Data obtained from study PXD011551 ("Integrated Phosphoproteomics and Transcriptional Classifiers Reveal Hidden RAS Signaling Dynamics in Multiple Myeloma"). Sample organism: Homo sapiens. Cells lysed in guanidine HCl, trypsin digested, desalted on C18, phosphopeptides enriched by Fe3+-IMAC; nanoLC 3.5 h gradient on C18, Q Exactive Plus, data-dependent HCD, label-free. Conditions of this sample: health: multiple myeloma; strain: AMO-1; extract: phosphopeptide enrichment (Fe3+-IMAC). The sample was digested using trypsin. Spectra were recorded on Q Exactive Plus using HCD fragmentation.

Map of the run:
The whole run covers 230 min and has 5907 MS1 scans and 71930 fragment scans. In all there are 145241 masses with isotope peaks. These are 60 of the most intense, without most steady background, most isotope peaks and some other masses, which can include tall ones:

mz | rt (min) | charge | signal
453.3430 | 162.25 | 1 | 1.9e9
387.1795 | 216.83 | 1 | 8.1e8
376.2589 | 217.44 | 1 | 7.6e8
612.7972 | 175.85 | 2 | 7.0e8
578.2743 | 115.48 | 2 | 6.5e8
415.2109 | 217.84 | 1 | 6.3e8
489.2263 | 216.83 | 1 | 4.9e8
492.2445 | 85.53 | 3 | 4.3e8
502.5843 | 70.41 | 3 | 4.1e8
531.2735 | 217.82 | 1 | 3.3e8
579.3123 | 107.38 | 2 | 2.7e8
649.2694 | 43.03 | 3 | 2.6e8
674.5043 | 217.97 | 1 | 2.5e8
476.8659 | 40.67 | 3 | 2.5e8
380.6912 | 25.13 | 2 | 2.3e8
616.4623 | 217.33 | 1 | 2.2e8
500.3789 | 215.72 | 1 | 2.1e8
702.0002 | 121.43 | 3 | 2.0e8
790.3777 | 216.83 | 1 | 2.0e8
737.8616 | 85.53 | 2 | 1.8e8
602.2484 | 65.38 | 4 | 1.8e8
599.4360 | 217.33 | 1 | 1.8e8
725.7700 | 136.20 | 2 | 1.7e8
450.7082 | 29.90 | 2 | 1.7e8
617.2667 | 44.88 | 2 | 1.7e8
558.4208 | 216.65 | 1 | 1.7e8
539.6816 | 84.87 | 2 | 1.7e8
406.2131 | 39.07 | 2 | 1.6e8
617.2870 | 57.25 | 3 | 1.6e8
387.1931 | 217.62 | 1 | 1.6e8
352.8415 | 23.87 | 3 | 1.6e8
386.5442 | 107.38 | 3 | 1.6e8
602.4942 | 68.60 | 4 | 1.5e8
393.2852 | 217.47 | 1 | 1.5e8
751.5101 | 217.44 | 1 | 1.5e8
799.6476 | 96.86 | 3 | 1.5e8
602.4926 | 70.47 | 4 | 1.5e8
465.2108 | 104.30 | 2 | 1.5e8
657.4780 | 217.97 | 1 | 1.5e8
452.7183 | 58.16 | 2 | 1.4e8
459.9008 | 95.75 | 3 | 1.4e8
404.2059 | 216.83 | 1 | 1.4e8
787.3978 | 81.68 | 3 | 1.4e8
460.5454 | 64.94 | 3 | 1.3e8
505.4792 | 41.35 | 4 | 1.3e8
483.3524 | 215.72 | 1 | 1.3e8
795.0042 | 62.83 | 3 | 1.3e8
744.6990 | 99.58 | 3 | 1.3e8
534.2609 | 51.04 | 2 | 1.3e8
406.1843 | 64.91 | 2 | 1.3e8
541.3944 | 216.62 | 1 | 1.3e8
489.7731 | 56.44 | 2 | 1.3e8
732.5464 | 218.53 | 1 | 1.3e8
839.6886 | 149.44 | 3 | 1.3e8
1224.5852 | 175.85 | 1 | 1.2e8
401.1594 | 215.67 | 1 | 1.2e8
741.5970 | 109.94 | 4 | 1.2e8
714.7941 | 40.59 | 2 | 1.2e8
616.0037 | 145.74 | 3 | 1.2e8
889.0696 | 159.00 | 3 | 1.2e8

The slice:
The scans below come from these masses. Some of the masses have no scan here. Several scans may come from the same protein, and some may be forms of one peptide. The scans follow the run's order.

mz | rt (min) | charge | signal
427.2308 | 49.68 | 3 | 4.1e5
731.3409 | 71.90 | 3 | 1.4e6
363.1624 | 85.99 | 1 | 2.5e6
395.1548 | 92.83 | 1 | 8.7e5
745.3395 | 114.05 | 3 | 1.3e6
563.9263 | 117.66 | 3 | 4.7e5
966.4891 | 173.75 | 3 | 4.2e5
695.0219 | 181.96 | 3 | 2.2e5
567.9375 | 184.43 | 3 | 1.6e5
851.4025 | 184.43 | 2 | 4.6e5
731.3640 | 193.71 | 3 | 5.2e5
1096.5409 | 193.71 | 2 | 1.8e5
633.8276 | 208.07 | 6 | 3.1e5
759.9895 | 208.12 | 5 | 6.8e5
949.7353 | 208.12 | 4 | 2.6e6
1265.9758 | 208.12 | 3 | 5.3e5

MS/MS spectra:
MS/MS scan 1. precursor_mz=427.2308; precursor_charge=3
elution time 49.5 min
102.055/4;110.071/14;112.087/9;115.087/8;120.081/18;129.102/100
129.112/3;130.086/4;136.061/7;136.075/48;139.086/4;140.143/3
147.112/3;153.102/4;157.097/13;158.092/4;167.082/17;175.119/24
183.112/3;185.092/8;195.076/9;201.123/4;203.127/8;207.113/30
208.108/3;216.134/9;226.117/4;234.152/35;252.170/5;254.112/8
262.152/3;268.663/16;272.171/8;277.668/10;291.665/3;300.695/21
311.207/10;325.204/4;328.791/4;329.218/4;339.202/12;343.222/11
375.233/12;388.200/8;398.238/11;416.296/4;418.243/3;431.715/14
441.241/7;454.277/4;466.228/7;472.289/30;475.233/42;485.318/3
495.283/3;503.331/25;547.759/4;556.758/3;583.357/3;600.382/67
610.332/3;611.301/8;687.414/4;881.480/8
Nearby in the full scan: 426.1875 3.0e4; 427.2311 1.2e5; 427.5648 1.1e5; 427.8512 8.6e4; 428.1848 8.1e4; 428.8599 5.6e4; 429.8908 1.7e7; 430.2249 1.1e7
Marked peaks:
y1	147.112
y3	416.296
y4	503.331
y4 2+	252.170
y5	600.382
y5 2+	300.695
y6	687.414
b2	216.134
b3	329.218
y1-H2O	129.102
y1-NH3	130.086
y4-H2O	485.318
y5-NH3	583.357
b3-H2O	311.207
b4-H3PO4	398.238
b6-H3PO4 2+	291.665
internal PSLR	454.277
immonium R-NH3	112.087
immonium R	129.112
Peptide: SKLS(ph)PSPSLRK (98%)
Source protein: Zinc finger CCCH domain-containing protein 13 (ZC3H13, Q5T200)

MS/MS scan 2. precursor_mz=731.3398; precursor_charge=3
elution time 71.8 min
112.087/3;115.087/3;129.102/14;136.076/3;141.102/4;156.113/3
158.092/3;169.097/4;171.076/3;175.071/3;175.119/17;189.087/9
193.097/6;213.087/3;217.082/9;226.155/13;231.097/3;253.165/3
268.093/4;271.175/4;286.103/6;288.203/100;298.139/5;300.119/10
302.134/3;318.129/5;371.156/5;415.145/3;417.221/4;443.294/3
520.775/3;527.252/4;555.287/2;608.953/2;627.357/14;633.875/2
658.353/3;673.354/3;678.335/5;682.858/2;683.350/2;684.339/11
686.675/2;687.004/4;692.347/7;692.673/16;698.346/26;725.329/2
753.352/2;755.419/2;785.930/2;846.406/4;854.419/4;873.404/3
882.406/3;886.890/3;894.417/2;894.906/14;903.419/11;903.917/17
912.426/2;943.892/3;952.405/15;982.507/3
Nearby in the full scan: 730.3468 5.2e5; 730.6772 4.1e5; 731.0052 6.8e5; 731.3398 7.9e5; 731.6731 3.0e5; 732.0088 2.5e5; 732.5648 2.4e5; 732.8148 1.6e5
Marked peaks:
y1	175.119
y2	288.203
y6	658.353
y9 2+	520.775
b15 2+	894.906
b16 2+	952.405
y1-NH3	158.092
y2-NH3	271.175
y10-H3PO4 2+	555.287
b9-H3PO4 2+	527.252
b16-H3PO4 2+	903.419
b16-NH3 2+	943.892
a2	193.097
precursor-H3PO4 3+	698.346
precursor-NH3 3+	725.329
internal SS	175.071
internal PTGD	371.156
immonium R-NH3	112.087
immonium Y	136.076
b16-H3PO4 2+ 13C	903.917
Peptide: GYSSNYRRS(ph)PERPTGDLR picked at isotope +1 (80%)
Source protein: Zinc finger CCCH domain-containing protein 13 (ZC3H13, Q5T200), if the peptide is right

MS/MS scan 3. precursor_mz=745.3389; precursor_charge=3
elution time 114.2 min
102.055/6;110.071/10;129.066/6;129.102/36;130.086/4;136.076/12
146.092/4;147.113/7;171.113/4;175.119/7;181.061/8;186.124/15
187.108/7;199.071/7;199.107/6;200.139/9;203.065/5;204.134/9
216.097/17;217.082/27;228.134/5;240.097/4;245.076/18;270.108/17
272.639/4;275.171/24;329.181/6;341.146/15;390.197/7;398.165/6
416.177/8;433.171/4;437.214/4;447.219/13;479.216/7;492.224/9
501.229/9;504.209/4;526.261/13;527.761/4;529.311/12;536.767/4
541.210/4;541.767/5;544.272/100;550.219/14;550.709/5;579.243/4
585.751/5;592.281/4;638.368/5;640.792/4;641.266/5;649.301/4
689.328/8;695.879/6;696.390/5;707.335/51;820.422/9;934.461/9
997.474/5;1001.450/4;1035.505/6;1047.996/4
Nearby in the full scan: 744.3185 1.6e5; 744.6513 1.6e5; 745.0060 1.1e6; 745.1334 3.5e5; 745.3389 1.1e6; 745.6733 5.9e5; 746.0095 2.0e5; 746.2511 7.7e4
Marked peaks:
y1	147.113
y2	204.134
y3	275.171
y4	390.197
y5	447.219
y6	544.272
y6 2+	272.639
y7	707.335
y8	820.422
y9	934.461
y10	1035.505
b2	245.076
b10 2+	550.219
y1-H2O	129.102
y1-NH3	130.086
y2-H2O	186.124
y2-NH3	187.108
y6-H2O	526.261
y7-H2O	689.328
b10-H3PO4	1001.450
b10-H3PO4 2+	501.229
b10-H2O 2+	541.210
b12-H2O 2+	641.266
a2	217.082
internal AG	129.066
internal NI-CO	200.139
internal SD	203.065
internal TN	216.097
internal NI	228.134
internal PGD	270.108
internal TNI	329.181
internal PGDA	341.146
internal PGDAG	398.165
internal YPGD	433.171
immonium E	102.055
immonium Y	136.076
Peptide: DEGKKTS(ph)ASDVTNIYPGDAGK picked at isotope +1 (45%) / DEGKKTSAS(ph)DVTNIYPGDAGK picked at isotope +1 (30%) / DEGKKT(ph)SASDVTNIYPGDAGK picked at isotope +1 (20%)
Positional isomers that this scan does not fully resolve.
Source protein: Rab3 GTPase-activating protein catalytic subunit (RAB3GAP1, Q15042)

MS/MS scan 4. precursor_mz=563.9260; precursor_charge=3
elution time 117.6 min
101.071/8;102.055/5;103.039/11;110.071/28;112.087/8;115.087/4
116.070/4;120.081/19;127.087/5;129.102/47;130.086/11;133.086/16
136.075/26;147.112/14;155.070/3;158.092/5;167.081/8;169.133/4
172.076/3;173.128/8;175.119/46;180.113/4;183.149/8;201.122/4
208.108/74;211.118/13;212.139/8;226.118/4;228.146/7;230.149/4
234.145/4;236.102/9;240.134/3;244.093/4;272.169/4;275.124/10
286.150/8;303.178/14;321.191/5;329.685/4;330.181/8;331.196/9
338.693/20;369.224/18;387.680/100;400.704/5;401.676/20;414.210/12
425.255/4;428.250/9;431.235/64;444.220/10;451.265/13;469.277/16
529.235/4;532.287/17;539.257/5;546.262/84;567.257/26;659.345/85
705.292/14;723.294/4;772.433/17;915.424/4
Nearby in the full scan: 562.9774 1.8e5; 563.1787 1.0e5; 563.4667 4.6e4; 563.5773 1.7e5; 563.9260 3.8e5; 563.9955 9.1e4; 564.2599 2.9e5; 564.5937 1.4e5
Marked peaks:
y1	175.119
y2	303.178
y3	431.235
y4	546.262
y5	659.345
y5 2+	330.181
y6	772.433
b2	230.149
b5	567.257
y1-NH3	158.092
y2-NH3	286.150
y3-NH3	414.210
y4-NH3	529.235
b2-H2O	212.139
b5-H3PO4	469.277
b5-H2O 2+	275.124
a5	539.257
immonium Q	101.071
immonium R-NH3	112.087
Peptide: KTS(ph)AVSS(ph)PLLDQQR (70%) / KTS(ph)AVS(ph)SPLLDQQR (20%) / KTSAVS(ph)S(ph)PLLDQQR (5%)
Positional isomers that this scan does not fully resolve.
Source protein: Zinc finger CCCH domain-containing protein 13 (ZC3H13, Q5T200)

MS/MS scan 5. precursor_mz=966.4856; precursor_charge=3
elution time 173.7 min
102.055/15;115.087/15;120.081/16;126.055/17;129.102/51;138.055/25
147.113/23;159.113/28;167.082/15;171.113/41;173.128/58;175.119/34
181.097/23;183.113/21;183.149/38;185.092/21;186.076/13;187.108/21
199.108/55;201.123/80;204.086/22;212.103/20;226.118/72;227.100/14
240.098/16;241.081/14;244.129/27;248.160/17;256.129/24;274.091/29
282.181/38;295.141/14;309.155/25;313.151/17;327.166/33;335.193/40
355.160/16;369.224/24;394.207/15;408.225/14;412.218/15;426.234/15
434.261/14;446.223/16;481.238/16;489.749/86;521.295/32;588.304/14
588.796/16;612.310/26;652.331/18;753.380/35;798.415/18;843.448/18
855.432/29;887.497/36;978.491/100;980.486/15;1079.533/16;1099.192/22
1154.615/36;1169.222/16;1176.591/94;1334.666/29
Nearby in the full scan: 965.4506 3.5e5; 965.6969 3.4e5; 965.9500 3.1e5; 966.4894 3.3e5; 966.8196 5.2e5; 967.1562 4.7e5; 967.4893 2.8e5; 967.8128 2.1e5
Marked peaks:
y1	147.113
y2	248.160
y3	335.193
y4	434.261
y5	521.295
y6	652.331
y7	753.380
y9	978.491
y9 2+	489.749
y10	1079.533
y11	1176.591
y11 2+	588.796
y13	1334.666
b2	201.123
b9	887.497
y1-H2O	129.102
y9-NH3 2+	481.238
b2-H2O	183.113
b3-H2O	282.181
b5-H2O	426.234
b12-H3PO4	1154.615
a2	173.128
internal SV-CO	159.113
internal PS-H2O	167.082
internal LG	171.113
internal PT-H2O	181.097
internal PS	185.092
internal SV	187.108
internal PT	199.108
internal PQ	226.118
internal SVG	244.129
internal GTP	256.129
internal TPQ-H2O	309.155
internal TPQ	327.166
Peptide: LSVGSVTSRPST(ph)PTLGTPTPQTMSVSTK (60%) / LSVGSVTSRPS(ph)TPTLGTPTPQTMSVSTK (25%) / LSVGSVTSRPSTPT(ph)LGTPTPQTMSVSTK (5%)
Positional isomers that this scan does not fully resolve.
Source protein: Transcription initiation factor TFIID subunit 9 (TAF9, Q16594)

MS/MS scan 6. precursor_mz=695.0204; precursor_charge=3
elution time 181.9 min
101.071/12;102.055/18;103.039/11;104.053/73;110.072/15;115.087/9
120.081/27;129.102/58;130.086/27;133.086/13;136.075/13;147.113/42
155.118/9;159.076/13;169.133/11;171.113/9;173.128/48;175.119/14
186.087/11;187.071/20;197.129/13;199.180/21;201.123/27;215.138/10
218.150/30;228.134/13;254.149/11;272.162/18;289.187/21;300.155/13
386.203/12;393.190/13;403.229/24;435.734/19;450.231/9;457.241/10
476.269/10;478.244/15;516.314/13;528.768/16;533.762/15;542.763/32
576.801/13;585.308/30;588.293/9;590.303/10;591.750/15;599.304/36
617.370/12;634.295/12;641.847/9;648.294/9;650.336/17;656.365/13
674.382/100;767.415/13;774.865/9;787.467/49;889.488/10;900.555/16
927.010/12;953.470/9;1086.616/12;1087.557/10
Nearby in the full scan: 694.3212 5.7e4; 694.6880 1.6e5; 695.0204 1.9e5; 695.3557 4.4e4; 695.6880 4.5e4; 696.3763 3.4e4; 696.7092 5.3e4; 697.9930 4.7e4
Marked peaks:
y1	147.113
y2	218.150
y3	289.187
y4	403.229
y5	516.314
y7	674.382
y8	787.467
y9	900.555
y11	1086.616
b5	588.293
b10 2+	591.750
b11 2+	648.294
y1-H2O	129.102
y1-NH3	130.086
y2-NH3	201.123
y3-NH3	272.162
y4-NH3	386.203
y18-H3PO4 2+	927.010
b7-H3PO4 2+	393.190
b9-H3PO4 2+	478.244
b10-H3PO4 2+	542.763
b11-H3PO4 2+	599.304
b14-H2O 2+	774.865
internal GT	159.076
internal LG	171.113
internal NA	186.087
internal GE	187.071
internal TL-H2O	197.129
internal TL	215.138
internal LN	228.134
internal LGE	300.155
immonium Q	101.071
immonium E	102.055
immonium M	104.053
Peptide: MN(deam)GRKQS(ph)LGELIGTLNAAK picked at isotope +1 (90%)
Source protein: Triosephosphate isomerase (TPI1, P60174)

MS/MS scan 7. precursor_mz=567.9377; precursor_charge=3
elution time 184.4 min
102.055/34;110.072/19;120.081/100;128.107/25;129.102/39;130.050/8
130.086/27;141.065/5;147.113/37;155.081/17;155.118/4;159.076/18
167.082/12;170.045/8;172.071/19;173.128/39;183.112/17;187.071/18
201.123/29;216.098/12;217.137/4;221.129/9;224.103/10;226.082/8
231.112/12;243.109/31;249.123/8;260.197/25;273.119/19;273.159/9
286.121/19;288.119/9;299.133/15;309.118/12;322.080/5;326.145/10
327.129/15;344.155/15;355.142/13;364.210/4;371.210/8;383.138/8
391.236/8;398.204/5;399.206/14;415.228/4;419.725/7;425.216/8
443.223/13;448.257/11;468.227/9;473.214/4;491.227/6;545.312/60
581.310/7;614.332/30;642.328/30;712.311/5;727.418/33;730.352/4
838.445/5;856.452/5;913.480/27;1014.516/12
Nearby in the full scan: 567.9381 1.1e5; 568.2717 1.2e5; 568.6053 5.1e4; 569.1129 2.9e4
Marked peaks:
y1	147.113
y2	260.197
y3	391.236
y4	448.257
y5	545.312
y5 2+	273.159
y6	712.311
b2	201.123
b5	443.223
y1-H2O	129.102
y1-NH3	130.086
y6-H3PO4	614.332
y7-H3PO4	727.418
y7-H3PO4 2+	364.210
y8-H3PO4	856.452
y9-H3PO4	913.480
b2-H2O	183.112
b5-H2O	425.216
b8-H2O	730.352
a2	173.128
a5	415.228
internal TG-H2O	141.065
internal PG	155.081
internal TG	159.076
internal NG	172.071
internal GE	187.071
internal TN	216.098
internal FT-CO	221.129
internal FT-H2O	231.112
internal NGA	243.109
internal FT	249.123
internal TNG	273.119
internal PGM	286.121
internal TGE	288.119
internal S(ph)PG	322.080
internal TNGA	344.155
internal PGMI	399.206
immonium E	102.055
immonium F	120.081
Peptide: VTNGAFTGEIS(ph)PGMIK (99%)
Source protein: Triosephosphate isomerase (TPI1, P60174)

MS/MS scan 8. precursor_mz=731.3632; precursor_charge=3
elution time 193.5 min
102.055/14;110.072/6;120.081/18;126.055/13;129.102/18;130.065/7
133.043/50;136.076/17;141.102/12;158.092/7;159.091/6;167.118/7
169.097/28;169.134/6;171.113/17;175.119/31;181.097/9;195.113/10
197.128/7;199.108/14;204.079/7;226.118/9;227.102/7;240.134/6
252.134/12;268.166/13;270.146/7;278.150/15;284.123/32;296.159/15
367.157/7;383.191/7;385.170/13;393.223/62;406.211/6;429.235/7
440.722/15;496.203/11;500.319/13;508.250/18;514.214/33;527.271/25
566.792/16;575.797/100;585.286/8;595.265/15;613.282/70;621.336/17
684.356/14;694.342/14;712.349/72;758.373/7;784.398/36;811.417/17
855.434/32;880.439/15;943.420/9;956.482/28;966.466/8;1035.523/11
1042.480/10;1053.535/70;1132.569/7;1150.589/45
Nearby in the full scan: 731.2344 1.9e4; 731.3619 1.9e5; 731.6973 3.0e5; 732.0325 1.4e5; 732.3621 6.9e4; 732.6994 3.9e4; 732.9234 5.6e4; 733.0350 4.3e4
Marked peaks:
y1	175.119
y3	393.223
y4	508.250
y5	621.336
y6	784.398
y7	855.434
y8	956.482
y9	1053.535
y9 2+	527.271
y10	1150.589
y10 2+	575.797
b2	197.128
b3	268.166
b4	383.191
b6	613.282
b7	712.349
b8	811.417
b10	1042.480
y1-NH3	158.092
y9-H2O	1035.523
y10-H2O	1132.569
y10-H2O 2+	566.792
b6-H2O	595.265
b7-H2O	694.342
a2	169.134
a6	585.286
a7	684.356
internal PA-CO	141.102
internal PP-CO	167.118
internal PA	169.097
internal PT-CO	171.113
internal PT-H2O	181.097
internal PP	195.113
internal PT	199.108
internal PTA-H2O	252.134
internal PTA	270.146
internal PPT-H2O	278.150
internal PAD	284.123
internal PPT	296.159
internal PADT	385.170
internal TEVV	429.235
internal PADTE	514.214
immonium E	102.055
immonium F	120.081
immonium C(cam)	133.043
immonium Y	136.076
Peptide: VPADTEVVC(cam)APPTAYIDFAR (99%)
Source protein: Triosephosphate isomerase (TPI1, P60174)

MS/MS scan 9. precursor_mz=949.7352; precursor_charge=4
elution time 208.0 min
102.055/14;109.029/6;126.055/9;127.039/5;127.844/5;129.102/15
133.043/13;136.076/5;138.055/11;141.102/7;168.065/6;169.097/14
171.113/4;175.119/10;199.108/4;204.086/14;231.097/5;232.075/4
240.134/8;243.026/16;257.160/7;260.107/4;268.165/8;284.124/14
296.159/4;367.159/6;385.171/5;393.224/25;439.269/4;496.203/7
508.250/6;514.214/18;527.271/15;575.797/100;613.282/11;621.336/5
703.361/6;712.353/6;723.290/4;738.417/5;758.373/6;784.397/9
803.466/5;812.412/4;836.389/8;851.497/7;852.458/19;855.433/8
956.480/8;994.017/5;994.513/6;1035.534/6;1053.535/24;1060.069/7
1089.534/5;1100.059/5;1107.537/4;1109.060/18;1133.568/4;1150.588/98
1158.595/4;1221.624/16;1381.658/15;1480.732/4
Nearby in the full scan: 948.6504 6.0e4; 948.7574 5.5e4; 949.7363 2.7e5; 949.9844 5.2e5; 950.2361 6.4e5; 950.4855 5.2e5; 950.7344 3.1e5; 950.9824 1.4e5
Relative to scan 8, the neutral mass is about 1603.84 Da heavier. The peaks in common include that scan's y5, y6, y7, y8, y9, y9 2+, y10 and y10 2+.
Marked peaks:
y1	175.119
y3	393.224
y4	508.250
y5	621.336
y6	784.397
y7	855.433
y8	956.480
y9	1053.535
y9 2+	527.271
y10	1150.588
y10 2+	575.797
y11	1221.624
y12	1381.658
y13	1480.732
b2	257.160
b7	836.389
b10	1107.537
b13 2+	703.361
b16 2+	852.458
b19 2+	994.017
b21 2+	1109.060
b22 2+	1158.595
y9-H2O	1035.534
y10-NH3	1133.568
b2-NH3	240.134
b4-H3PO4	439.269
b7-H3PO4	738.417
b8-H3PO4	851.497
b10-H2O	1089.534
b16-H3PO4 2+	803.466
b21-H3PO4 2+	1060.069
b21-H2O 2+	1100.059
internal PA-CO	141.102
internal PA	169.097
internal LG	171.113
internal PT	199.108
internal TE	231.097
internal C(cam)A	232.075
internal VC(cam)	260.107
internal VPA	268.165
internal PAD	284.124
internal PPT	296.159
internal PADT	385.171
internal PADTE	514.214
internal PADTEV	613.282
immonium E	102.055
immonium C(cam)	133.043
immonium Y	136.076
b19 2+ 13C	994.513
Peptide: KQS(ph)LGELIGTLNAAKVPADTEVVC(cam)APPTAYIDFAR (99%)
Source protein: Triosephosphate isomerase (TPI1, P60174)

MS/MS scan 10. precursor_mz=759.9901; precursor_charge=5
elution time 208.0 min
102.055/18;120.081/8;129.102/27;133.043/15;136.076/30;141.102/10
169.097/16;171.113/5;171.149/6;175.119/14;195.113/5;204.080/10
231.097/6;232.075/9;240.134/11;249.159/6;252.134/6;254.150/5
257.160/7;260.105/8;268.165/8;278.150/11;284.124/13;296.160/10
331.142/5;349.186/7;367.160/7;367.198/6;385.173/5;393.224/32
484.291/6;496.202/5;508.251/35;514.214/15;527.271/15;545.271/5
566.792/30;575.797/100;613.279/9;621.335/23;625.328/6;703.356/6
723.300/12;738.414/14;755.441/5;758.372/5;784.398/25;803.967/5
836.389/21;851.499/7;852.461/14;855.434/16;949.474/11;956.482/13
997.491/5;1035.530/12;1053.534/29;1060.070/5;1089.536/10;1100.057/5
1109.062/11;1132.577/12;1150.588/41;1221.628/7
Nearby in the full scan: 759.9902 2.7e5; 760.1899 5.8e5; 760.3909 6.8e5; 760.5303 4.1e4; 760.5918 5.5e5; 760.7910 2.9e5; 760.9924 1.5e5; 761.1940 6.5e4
Same neutral mass as scan 9, at another charge and at about the same time. Recurring here: scan 9's y6, y7, y8, y9, y9 2+, y10, y10 2+ and y11.
Marked peaks:
y1	175.119
y3	393.224
y4	508.251
y5	621.335
y6	784.398
y7	855.434
y8	956.482
y9	1053.534
y9 2+	527.271
y10	1150.588
y10 2+	575.797
y11	1221.628
b2	257.160
b6	723.300
b7	836.389
b8	949.474
b13 2+	703.356
b16 2+	852.461
b21 2+	1109.062
y9-H2O	1035.530
y10-H2O	1132.577
y10-H2O 2+	566.792
b2-NH3	240.134
b2-H2O 2+	120.081
b6-H3PO4	625.328
b7-H3PO4	738.414
b8-H3PO4	851.499
b10-H2O	1089.536
b10-H2O 2+	545.271
b21-H3PO4 2+	1060.070
b21-H2O 2+	1100.057
internal PA-CO	141.102
internal PA	169.097
internal LG	171.113
internal PP	195.113
internal C(cam)A-CO	204.080
internal TE	231.097
internal C(cam)A	232.075
internal VC(cam)	260.105
internal VPA	268.165
internal PPT-H2O	278.150
internal PAD	284.124
internal PPT	296.160
internal VC(cam)A	331.142
internal APPT	367.198
internal PADT	385.173
internal PADTE	514.214
internal PADTEV	613.279
immonium E	102.055
immonium C(cam)	133.043
immonium Y	136.076
Peptide: KQS(ph)LGELIGTLNAAKVPADTEVVC(cam)APPTAYIDFAR (99%)
Source protein: Triosephosphate isomerase (TPI1, P60174)

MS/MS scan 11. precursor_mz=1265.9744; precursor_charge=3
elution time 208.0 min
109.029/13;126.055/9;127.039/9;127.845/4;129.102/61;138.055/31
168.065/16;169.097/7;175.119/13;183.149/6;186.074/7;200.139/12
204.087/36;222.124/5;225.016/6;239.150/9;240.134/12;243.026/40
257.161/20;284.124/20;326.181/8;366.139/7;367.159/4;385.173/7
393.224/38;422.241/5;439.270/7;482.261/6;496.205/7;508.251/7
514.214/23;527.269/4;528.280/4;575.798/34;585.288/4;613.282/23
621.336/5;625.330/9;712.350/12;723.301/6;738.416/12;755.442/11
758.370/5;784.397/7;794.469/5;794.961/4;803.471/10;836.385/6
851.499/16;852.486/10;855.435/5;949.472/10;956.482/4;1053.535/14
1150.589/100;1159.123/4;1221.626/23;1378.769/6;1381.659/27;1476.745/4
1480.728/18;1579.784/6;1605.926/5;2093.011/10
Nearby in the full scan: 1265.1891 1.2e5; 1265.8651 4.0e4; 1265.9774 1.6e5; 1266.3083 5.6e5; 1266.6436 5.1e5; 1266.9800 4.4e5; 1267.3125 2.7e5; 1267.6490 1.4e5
The same neutral mass as scan 9, at another charge and at about the same time. Recurring here: that scan's y8, y9, y9 2+, y10, y10 2+, y11, y12 and y13.
Marked peaks:
y1	175.119
y3	393.224
y4	508.251
y5	621.336
y6	784.397
y7	855.435
y8	956.482
y9	1053.535
y9 2+	527.269
y10	1150.589
y10 2+	575.798
y11	1221.626
y12	1381.659
y13	1480.728
y14	1579.784
y19	2093.011
b2	257.161
b6	723.301
b7	836.385
b8	949.472
b14	1476.745
b2-H2O	239.150
b2-NH3	240.134
b3-H3PO4	326.181
b4-H3PO4	439.270
b6-H3PO4	625.330
b7-H3PO4	738.416
b8-H3PO4	851.499
b14-H3PO4	1378.769
b16-H3PO4	1605.926
b16-H3PO4 2+	803.471
internal PA	169.097
internal AK	200.139
internal PAD	284.124
internal PADT	385.173
internal PADTE	514.214
internal PADTEV	613.282
Peptide: KQS(ph)LGELIGTLNAAKVPADTEVVC(cam)APPTAYIDFAR (99%)
Source protein: Triosephosphate isomerase (TPI1, P60174)

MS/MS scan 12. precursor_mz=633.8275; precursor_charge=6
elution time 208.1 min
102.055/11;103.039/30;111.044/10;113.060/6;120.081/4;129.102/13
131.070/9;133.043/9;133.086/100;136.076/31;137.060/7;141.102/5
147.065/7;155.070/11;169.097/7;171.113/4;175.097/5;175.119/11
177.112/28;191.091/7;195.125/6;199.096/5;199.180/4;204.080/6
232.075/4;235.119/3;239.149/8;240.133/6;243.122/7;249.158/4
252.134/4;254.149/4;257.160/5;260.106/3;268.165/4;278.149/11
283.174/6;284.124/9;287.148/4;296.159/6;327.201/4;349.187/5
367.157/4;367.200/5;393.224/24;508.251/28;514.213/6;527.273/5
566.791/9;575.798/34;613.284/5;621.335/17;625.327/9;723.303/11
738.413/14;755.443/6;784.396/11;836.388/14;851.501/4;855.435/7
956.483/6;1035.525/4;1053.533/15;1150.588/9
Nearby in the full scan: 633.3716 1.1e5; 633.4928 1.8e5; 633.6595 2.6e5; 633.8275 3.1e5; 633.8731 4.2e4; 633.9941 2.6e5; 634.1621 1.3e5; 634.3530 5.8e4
Marked peaks:
y1	175.119
y3	393.224
y4	508.251
y5	621.335
y6	784.396
y7	855.435
y8	956.483
y9	1053.533
y9 2+	527.273
y10	1150.588
y10 2+	575.798
b2	257.160
b6	723.303
b7	836.388
y9-H2O	1035.525
y10-H2O 2+	566.791
b2-H2O	239.149
b2-NH3	240.133
b2-H2O 2+	120.081
b6-H3PO4	625.327
b7-H3PO4	738.413
b8-H3PO4	851.501
internal PA-CO	141.102
internal PA	169.097
internal LG	171.113
internal C(cam)A-CO	204.080
internal C(cam)A	232.075
internal VC(cam)	260.106
internal VPA	268.165
internal PPT-H2O	278.149
internal PAD	284.124
internal PPT	296.159
internal PADTE	514.213
internal PADTEV	613.284
immonium E	102.055
immonium C(cam)	133.043
immonium Y	136.076
Peptide: KQS(ph)LGELIGTLNAAKVPADTEVVC(cam)APPTAYIDFAR picked at isotope +2 (85%)
Source protein: Triosephosphate isomerase (TPI1, P60174)

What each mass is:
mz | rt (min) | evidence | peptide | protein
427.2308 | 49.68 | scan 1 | SKLS(ph)PSPSLRK | ZC3H13
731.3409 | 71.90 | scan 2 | GYSSNYRRS(ph)PERPTGDLR picked at isotope +1 (uncertain) | ZC3H13, if the peptide is right
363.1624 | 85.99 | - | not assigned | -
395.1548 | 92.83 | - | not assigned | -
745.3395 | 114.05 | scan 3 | DEGKKTS(ph)ASDVTNIYPGDAGK picked at isotope +1 (site uncertain) | RAB3GAP1
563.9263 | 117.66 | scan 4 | KTS(ph)AVSS(ph)PLLDQQR (site uncertain) | ZC3H13
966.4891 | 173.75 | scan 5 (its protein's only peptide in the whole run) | LSVGSVTSRPST(ph)PTLGTPTPQTMSVSTK (site uncertain) | TAF9 (rests on one peptide)
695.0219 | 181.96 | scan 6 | MN(deam)GRKQS(ph)LGELIGTLNAAK picked at isotope +1 | TPI1
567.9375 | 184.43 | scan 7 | VTNGAFTGEIS(ph)PGMIK | TPI1
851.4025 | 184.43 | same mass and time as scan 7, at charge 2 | VTNGAFTGEIS(ph)PGMIK | TPI1
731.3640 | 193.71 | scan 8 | VPADTEVVC(cam)APPTAYIDFAR | TPI1
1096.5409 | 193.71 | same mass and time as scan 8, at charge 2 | VPADTEVVC(cam)APPTAYIDFAR | TPI1
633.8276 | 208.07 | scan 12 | KQS(ph)LGELIGTLNAAKVPADTEVVC(cam)APPTAYIDFAR picked at isotope +2 | TPI1
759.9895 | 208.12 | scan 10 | KQS(ph)LGELIGTLNAAKVPADTEVVC(cam)APPTAYIDFAR | TPI1
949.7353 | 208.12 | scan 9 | KQS(ph)LGELIGTLNAAKVPADTEVVC(cam)APPTAYIDFAR | TPI1
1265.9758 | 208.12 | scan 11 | KQS(ph)LGELIGTLNAAKVPADTEVVC(cam)APPTAYIDFAR | TPI1

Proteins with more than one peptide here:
- Scans 1 and 4: 2 peptides of Zinc finger CCCH domain-containing protein 13 (ZC3H13, Q5T200). These scans cover residues 204-214 and 236-249 of its 1668 residues. Scan 2 may belong here too.
- Scans 6, 7, 8, 9, 10, 11 and 12: 4 peptides of Triosephosphate isomerase (TPI1, P60174). These scans cover residues 15-53 and 70-85 of its 249 residues.